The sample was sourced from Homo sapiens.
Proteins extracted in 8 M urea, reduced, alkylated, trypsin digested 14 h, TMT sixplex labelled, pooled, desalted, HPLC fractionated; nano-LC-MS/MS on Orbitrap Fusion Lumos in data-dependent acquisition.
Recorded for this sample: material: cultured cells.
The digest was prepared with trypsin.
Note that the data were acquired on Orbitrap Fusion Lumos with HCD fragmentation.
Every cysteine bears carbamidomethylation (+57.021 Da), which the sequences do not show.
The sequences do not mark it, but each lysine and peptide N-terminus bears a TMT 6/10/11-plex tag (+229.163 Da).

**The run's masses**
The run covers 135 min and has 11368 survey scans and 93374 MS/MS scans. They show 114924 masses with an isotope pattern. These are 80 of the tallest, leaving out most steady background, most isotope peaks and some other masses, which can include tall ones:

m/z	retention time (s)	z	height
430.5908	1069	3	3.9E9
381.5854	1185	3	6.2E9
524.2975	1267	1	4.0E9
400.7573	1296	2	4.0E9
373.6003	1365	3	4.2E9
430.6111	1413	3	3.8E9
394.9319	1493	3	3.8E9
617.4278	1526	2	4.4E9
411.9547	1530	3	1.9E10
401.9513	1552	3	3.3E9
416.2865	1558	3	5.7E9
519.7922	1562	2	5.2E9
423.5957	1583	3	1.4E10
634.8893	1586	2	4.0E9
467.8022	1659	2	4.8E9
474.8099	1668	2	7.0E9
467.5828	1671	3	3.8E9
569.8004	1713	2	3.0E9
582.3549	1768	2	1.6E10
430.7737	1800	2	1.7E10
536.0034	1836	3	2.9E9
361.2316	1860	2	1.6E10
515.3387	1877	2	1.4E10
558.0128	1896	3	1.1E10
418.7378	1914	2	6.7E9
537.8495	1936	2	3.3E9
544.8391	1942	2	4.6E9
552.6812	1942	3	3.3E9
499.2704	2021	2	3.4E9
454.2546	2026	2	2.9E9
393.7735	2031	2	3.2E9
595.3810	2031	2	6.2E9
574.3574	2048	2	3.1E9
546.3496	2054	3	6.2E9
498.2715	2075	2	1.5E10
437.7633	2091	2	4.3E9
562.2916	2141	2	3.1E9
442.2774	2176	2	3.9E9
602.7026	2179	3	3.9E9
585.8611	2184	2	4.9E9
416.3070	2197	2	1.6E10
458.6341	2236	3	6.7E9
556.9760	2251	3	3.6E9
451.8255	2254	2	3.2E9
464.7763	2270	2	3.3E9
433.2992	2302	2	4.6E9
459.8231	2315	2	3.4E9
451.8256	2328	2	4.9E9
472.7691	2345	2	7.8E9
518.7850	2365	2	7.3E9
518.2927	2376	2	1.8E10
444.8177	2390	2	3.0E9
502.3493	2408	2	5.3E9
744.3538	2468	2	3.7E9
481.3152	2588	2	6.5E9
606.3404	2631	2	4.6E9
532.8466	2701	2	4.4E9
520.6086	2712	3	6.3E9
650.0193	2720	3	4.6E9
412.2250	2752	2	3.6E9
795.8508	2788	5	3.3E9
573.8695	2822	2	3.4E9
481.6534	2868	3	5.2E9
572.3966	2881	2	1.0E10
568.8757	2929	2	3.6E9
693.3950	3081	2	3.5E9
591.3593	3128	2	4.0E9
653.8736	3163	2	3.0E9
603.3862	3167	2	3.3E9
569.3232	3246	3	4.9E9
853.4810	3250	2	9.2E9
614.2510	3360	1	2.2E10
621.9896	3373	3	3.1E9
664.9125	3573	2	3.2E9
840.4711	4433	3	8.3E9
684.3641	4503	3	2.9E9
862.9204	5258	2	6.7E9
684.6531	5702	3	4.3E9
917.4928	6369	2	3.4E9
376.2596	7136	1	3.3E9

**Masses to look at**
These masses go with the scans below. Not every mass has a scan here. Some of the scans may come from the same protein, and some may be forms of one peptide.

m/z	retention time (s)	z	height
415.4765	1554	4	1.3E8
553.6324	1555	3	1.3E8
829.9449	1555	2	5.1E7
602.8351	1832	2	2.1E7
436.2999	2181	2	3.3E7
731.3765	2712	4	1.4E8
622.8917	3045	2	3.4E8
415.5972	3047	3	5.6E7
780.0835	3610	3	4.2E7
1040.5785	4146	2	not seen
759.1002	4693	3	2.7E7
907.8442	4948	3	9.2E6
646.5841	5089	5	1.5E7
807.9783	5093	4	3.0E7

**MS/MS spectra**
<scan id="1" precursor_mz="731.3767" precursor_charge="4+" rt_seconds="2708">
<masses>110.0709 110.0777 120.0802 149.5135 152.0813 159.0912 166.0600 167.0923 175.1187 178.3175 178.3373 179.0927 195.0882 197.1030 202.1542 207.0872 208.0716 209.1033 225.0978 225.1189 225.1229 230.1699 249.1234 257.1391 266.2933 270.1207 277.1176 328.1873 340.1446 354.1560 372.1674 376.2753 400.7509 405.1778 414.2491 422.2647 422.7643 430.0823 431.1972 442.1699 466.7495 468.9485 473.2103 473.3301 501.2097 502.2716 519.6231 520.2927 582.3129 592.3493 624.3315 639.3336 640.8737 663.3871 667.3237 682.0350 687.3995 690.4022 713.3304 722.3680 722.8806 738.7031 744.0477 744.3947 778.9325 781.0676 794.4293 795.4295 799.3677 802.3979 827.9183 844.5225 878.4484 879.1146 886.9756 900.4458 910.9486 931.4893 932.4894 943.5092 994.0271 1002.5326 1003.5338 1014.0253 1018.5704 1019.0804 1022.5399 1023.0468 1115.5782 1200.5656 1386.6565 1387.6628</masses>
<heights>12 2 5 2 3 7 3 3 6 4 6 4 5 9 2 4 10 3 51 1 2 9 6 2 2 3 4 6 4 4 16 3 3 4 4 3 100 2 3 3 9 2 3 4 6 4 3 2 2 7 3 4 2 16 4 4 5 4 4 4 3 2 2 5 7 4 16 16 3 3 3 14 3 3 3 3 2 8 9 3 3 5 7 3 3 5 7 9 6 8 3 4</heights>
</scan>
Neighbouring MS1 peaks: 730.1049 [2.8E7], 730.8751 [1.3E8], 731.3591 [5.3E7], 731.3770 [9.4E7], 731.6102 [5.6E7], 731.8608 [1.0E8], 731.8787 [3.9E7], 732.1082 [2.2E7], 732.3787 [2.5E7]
Candidate: unassigned

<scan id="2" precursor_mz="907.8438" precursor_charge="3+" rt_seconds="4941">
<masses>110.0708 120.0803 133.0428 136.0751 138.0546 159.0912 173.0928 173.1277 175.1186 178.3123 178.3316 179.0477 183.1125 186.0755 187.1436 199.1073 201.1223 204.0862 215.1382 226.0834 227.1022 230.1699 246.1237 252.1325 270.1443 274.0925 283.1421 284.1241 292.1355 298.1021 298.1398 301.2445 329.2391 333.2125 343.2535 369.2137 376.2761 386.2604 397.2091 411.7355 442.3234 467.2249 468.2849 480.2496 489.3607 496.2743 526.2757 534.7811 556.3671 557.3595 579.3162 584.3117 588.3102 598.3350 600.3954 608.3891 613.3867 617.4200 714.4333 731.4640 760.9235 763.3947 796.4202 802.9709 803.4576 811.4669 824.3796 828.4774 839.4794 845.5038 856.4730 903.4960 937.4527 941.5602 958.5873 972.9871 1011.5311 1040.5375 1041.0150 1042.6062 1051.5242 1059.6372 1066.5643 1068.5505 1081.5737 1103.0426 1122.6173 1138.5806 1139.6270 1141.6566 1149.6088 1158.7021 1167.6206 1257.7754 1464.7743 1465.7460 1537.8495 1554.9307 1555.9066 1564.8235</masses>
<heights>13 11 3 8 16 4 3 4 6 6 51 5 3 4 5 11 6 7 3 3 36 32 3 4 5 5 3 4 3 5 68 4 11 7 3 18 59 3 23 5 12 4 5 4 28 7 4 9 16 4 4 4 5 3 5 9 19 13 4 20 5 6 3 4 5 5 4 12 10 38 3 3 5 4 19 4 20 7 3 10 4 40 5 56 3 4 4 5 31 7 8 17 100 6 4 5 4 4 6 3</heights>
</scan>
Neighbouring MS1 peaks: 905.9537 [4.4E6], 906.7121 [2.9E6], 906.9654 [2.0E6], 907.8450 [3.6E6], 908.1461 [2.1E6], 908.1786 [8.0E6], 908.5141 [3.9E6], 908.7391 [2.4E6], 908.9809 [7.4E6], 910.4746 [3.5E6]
Candidate: VLNGPEGDGVPEAVVTLNNQIK 0.99
Protein: BOS complex subunit NOMO1 (NOMO1, Q15155) (or a close relative)
Peaks accounted for:
  376.28 y1
  489.36 y2
  617.42 y3
  731.46 y4
  845.50 y5
  958.59 y6
  1059.64 y7
  1158.70 y8
  1257.78 y9
  329.24 b1
  442.32 b2
  556.37 b3
  613.39 b4
  839.48 b6
  1011.53 b8
  1068.55 b9
  1167.62 b10
  600.40 y3-NH3
  714.43 y4-NH3
  828.48 y5-NH3
  941.56 y6-NH3
  1042.61 y7-NH3
  1051.52 b9-NH3
  1149.61 b10-H2O
  301.24 a1
  1139.63 a10
  173.13 int VT-CO
  183.11 int VT-H2O
  187.14 int TL-CO
  199.11 int PE-CO
  201.12 int VT
  215.14 int TL
  227.10 int PE
  284.12 int GPE
  298.14 int PEA
  397.21 int VPEA
  496.27 int PEAVV
  230.17 tag ion

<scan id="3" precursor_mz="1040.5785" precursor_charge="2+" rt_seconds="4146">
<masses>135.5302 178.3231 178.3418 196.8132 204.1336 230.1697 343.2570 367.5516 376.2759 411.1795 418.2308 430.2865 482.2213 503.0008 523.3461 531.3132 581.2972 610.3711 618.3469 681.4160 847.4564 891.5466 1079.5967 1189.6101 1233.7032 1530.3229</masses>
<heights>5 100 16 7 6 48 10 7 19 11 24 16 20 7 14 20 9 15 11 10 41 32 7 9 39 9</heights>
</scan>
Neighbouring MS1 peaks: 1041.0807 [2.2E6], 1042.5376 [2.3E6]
Candidate: GMISTQPGSTPLASFK 0.99
Protein: BTB/POZ domain-containing protein KCTD3 (KCTD3, Q9Y597) (or a close relative)
Peaks accounted for:
  376.28 y1
  523.35 y2
  610.37 y3
  681.42 y4
  891.55 y6
  1233.70 y10
  418.23 b2
  531.31 b3
  618.35 b4
  847.46 b6
  1189.61 b10
  230.17 tag ion

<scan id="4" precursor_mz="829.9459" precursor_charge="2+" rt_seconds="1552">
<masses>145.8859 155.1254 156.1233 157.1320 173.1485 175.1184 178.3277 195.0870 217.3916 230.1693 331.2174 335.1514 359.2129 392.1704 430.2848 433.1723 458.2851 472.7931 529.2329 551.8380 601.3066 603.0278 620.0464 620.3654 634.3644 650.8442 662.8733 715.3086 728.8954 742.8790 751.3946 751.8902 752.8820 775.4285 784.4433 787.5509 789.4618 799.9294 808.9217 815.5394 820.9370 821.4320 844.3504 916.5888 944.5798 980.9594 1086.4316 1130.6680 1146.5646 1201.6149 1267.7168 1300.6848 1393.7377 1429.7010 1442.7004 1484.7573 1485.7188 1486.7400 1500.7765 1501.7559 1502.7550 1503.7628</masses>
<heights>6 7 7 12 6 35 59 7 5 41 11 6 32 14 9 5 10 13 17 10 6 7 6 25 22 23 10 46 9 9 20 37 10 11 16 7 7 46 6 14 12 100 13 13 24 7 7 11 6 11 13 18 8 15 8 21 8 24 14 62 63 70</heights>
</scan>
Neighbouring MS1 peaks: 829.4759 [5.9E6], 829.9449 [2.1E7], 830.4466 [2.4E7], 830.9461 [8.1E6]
Candidate: EVKEWHGCR 0.99
Protein: ATP-dependent RNA helicase DDX1 (DDX1, Q92499)
Peaks accounted for:
  175.12 y1
  335.15 y2
  392.17 y3
  529.23 y4
  715.31 y5
  844.35 y6
  1201.61 y7
  601.31 y7++
  1300.68 y8
  650.84 y8++
  359.21 b1
  458.29 b2
  815.54 b3
  944.58 b4
  472.79 b4++
  1130.67 b5
  1267.72 b6
  634.36 b6++
  662.87 b7++
  1484.76 b8
  742.88 b8++
  331.22 a1
  430.28 a2
  787.55 a3
  916.59 a4
  820.94 p-H2O++
  821.43 p-NH3++
  195.09 int HG
  230.17 tag ion

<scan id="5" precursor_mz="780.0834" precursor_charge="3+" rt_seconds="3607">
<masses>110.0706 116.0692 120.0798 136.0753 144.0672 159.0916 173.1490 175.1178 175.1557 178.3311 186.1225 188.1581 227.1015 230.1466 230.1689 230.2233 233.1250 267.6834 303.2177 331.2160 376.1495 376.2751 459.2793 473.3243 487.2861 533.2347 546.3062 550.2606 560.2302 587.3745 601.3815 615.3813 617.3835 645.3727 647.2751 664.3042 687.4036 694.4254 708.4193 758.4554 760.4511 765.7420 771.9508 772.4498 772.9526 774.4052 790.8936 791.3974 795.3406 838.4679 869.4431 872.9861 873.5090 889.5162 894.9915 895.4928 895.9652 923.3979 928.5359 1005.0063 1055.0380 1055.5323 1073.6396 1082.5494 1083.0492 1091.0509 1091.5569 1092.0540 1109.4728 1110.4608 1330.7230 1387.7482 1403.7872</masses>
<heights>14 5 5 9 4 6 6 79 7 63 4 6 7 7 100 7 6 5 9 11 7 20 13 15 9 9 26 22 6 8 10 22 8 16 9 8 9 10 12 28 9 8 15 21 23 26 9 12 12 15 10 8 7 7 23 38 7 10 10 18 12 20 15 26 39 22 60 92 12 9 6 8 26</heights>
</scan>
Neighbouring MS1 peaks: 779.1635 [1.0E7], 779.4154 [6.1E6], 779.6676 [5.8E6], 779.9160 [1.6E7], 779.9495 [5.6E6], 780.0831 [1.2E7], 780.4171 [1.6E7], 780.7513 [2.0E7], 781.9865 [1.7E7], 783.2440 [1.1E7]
Candidate: TGASVLNKWQMNPYDR 0.99
Protein: ATP-dependent RNA helicase DDX1 (DDX1, Q92499)
Peaks accounted for:
  175.12 y1
  550.26 y4
  664.30 y5
  795.34 y6
  923.40 y7
  1109.47 y8
  790.89 y10++
  331.22 b1
  546.31 b4
  645.37 b5
  758.46 b6
  615.38 b8++
  708.42 b9++
  772.45 b10++
  894.99 b12++
  533.23 y4-NH3
  647.28 y5-NH3
  303.22 a1
  774.41 p-NH3+++
  376.15 int PYD
  136.08 imm Y
  159.09 imm W
  230.17 tag ion
  772.95 b10++ 13C
  791.40 y10++ 13C
  895.49 b12++ 13C

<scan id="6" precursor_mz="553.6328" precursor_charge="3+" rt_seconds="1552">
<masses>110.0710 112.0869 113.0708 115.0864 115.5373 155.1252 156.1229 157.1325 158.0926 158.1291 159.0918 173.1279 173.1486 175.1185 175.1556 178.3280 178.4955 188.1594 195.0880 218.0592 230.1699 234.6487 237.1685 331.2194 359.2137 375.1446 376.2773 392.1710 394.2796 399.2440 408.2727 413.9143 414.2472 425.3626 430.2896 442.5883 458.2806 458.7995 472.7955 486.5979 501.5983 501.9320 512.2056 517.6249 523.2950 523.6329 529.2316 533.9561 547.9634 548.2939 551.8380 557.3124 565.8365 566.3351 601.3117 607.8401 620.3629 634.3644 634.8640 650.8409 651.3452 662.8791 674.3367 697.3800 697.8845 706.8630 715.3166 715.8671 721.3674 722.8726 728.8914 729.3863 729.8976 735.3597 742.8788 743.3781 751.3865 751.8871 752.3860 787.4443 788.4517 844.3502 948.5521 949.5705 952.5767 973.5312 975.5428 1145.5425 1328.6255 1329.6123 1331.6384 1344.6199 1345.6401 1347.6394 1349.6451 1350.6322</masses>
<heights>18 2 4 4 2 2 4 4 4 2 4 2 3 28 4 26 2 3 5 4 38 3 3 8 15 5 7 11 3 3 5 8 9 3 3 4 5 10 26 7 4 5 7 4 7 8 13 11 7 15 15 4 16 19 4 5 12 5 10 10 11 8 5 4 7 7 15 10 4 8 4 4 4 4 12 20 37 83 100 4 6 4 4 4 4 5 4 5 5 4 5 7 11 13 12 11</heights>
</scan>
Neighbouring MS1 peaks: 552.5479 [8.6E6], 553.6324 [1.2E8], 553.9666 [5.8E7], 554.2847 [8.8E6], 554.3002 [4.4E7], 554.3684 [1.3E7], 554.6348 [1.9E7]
The same neutral mass as scan 4, in a different charge state and at about the same time. Shared peaks include scan 4's b8++, y1, y3, y4, y5, y6, y7++ and y8++.
Candidate: EVKEWHGCR 0.99
Protein: ATP-dependent RNA helicase DDX1 (DDX1, Q92499)
Peaks accounted for:
  175.12 y1
  392.17 y3
  529.23 y4
  715.32 y5
  844.35 y6
  601.31 y7++
  650.84 y8++
  359.21 b1
  458.28 b2
  408.27 b3++
  472.80 b4++
  565.84 b5++
  634.36 b6++
  662.88 b7++
  742.88 b8++
  158.09 y1-NH3
  375.14 y3-NH3
  512.21 y4-NH3
  557.31 b5-NH3++
  331.22 a1
  430.29 a2
  547.96 p-NH3+++
  110.07 imm H
  112.09 imm R-NH3
  159.09 imm W
  230.17 tag ion
  566.34 b5++ 13C
  651.35 y8++ 13C
  743.38 b8++ 13C

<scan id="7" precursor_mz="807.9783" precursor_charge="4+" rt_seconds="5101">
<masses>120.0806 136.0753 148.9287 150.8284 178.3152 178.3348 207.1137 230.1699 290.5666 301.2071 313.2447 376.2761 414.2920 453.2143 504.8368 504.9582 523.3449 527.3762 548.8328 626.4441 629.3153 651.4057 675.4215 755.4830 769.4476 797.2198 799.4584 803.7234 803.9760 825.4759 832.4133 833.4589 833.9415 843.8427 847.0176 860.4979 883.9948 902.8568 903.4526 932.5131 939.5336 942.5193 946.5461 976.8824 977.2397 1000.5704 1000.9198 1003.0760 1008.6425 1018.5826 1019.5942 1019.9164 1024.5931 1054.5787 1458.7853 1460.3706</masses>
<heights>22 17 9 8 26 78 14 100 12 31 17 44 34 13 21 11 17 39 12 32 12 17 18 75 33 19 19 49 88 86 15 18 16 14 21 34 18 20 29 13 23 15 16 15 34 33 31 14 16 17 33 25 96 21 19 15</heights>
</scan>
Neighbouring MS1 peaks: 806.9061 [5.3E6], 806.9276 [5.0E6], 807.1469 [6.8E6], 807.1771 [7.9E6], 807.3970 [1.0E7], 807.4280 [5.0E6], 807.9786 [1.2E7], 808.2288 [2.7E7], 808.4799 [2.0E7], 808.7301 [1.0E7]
Candidate: ALIVEPSRELAEQTLNNIKQFK 0.99
Protein: ATP-dependent RNA helicase DDX1 (DDX1, Q92499)
Peaks accounted for:
  376.28 y1
  523.34 y2
  651.41 y3
  504.84 y4++
  675.42 y7++
  946.55 y12++
  825.48 y17+++
  301.21 b1
  414.29 b2
  527.38 b3
  626.44 b4
  755.48 b5
  769.45 b12++
  883.99 b14++
  1054.58 b17++
  902.86 b20+++
  803.72 p-NH3++++
  120.08 imm F
  230.17 tag ion
  803.98 p-NH3++++ 13C

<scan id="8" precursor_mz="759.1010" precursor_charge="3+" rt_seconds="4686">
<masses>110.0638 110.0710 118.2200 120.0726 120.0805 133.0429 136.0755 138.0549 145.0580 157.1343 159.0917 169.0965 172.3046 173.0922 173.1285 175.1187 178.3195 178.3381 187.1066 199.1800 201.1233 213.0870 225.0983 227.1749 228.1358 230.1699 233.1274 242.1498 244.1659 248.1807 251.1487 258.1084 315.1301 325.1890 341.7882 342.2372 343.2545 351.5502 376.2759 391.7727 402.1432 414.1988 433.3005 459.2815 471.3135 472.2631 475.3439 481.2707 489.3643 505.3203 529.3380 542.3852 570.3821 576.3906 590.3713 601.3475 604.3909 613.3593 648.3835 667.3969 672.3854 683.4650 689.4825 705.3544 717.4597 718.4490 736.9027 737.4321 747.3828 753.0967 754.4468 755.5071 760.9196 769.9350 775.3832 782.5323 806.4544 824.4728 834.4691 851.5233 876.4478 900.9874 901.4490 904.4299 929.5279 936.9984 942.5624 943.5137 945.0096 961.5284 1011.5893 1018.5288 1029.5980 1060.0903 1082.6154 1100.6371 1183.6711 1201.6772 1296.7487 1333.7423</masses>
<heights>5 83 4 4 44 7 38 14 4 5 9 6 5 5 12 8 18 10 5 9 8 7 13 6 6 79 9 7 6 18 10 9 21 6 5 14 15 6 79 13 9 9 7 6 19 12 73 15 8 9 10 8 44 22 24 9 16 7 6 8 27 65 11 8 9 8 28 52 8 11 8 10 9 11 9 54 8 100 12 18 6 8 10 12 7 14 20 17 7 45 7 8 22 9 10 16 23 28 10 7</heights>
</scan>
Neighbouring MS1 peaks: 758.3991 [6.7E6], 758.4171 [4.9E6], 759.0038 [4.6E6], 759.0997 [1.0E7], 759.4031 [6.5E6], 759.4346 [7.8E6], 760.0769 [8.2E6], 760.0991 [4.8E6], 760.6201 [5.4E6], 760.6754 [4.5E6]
Candidate: LQVIVCSATLHSFDVK 0.99
Protein: ATP-dependent RNA helicase DDX1 (DDX1, Q92499)
Peaks accounted for:
  376.28 y1
  475.34 y2
  590.37 y3
  737.43 y4
  824.47 y5
  961.53 y6
  481.27 y6++
  1333.74 y10
  747.38 y11++
  343.25 b1
  471.31 b2
  570.38 b3
  683.47 b4
  782.53 b5
  942.56 b6
  1029.60 b7
  1100.64 b8
  1201.68 b9
  769.94 b12++
  900.99 b14++
  806.45 y5-H2O
  943.51 y6-H2O
  472.26 y6-H2O++
  1011.59 b7-H2O
  1082.62 b8-H2O
  1183.67 b9-H2O
  1296.75 b10-H2O
  760.92 b12-H2O++
  834.47 b13-H2O++
  542.39 a3
  753.10 p-H2O+++
  173.09 int AT
  225.10 int HS
  228.14 int QV
  251.15 int LH
  110.07 imm H
  120.08 imm F
  133.04 imm C(cam)
  230.17 tag ion

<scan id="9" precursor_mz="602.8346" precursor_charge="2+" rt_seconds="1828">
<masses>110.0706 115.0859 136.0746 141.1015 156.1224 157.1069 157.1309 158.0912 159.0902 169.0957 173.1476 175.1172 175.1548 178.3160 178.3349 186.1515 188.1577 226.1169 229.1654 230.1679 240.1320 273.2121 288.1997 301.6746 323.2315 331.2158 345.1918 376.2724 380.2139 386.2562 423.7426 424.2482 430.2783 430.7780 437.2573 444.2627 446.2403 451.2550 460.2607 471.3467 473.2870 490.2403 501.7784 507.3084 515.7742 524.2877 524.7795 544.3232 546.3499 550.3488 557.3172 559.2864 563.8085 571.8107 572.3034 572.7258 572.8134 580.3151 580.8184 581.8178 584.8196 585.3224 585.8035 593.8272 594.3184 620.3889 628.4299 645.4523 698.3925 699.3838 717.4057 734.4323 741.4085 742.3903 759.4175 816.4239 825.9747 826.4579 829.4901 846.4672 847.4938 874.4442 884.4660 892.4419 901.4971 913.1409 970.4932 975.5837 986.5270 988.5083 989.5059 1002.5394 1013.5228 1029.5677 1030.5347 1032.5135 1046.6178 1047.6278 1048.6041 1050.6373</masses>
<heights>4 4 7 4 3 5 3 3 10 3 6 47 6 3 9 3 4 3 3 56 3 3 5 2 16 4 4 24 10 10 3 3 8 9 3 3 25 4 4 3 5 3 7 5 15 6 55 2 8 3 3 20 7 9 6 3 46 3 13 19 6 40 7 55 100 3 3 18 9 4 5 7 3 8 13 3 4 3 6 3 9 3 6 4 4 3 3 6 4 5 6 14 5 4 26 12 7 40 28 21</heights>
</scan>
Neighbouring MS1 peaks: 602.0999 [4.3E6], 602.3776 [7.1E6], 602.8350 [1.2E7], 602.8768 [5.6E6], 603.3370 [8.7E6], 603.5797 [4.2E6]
Candidate: TDRLWER 0.75
Protein: ATP-dependent RNA helicase DDX1 (DDX1, Q92499), if the peptide is right
Peaks accounted for:
  175.12 y1
  490.24 y3
  759.42 y5
  380.21 y5++
  874.44 y6
  331.22 b1
  446.24 b2
  901.50 b5
  451.26 b5++
  1030.53 b6
  515.77 b6++
  157.11 y1-H2O
  158.09 y1-NH3
  741.41 y5-H2O
  742.39 y5-NH3
  585.32 b3-NH3
  698.39 b4-NH3
  884.47 b5-NH3
  1013.52 b6-NH3
  593.83 p-H2O++
  594.32 p-NH3++
  159.09 imm W
  230.17 tag ion

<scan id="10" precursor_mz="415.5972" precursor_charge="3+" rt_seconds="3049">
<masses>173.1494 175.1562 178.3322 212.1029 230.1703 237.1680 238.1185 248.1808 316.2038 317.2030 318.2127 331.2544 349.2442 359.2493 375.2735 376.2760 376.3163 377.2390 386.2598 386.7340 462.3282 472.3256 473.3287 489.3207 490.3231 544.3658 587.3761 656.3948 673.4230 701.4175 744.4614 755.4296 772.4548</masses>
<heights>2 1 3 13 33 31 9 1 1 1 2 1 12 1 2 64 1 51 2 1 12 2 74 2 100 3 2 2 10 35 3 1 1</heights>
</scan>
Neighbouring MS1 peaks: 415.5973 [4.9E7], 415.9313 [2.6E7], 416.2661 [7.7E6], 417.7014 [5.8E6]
Candidate: FLPNAPK 0.99
Protein: ATP-dependent RNA helicase DDX1 (DDX1, Q92499)
Peaks accounted for:
  376.28 y1
  473.33 y2
  237.17 y2++
  544.37 y3
  377.24 b1
  490.32 b2
  587.38 b3
  701.42 b4
  772.45 b5
  359.25 y1-NH3
  755.43 b5-NH3
  349.24 a1
  462.33 a2
  673.42 a4
  744.46 a5
  212.10 int PN
  230.17 tag ion

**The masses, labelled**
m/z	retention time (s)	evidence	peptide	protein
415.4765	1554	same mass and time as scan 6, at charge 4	EVKEWHGCR	DDX1
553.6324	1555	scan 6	EVKEWHGCR	DDX1
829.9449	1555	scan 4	EVKEWHGCR	DDX1
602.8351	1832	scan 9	TDRLWER (uncertain)	DDX1, if the peptide is right
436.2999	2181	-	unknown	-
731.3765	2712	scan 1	unknown	-
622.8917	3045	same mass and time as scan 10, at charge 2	FLPNAPK	DDX1
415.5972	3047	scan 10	FLPNAPK	DDX1
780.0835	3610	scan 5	TGASVLNKWQMNPYDR	DDX1
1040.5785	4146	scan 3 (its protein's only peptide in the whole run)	GMISTQPGSTPLASFK	KCTD3 (or a close relative) (rests on one peptide)
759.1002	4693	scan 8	LQVIVCSATLHSFDVK	DDX1
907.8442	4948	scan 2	VLNGPEGDGVPEAVVTLNNQIK	NOMO1 (or a close relative)
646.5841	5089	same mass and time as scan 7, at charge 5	ALIVEPSRELAEQTLNNIKQFK	DDX1
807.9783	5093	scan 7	ALIVEPSRELAEQTLNNIKQFK	DDX1

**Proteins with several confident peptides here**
- Scans 4, 5, 6, 7, 8 and 10: 5 peptides of ATP-dependent RNA helicase DDX1 (DDX1, Q92499). These scans cover residues 83-98, 115-123, 282-310 and 401-416 of its 740 residues. Scan 9 may belong here too.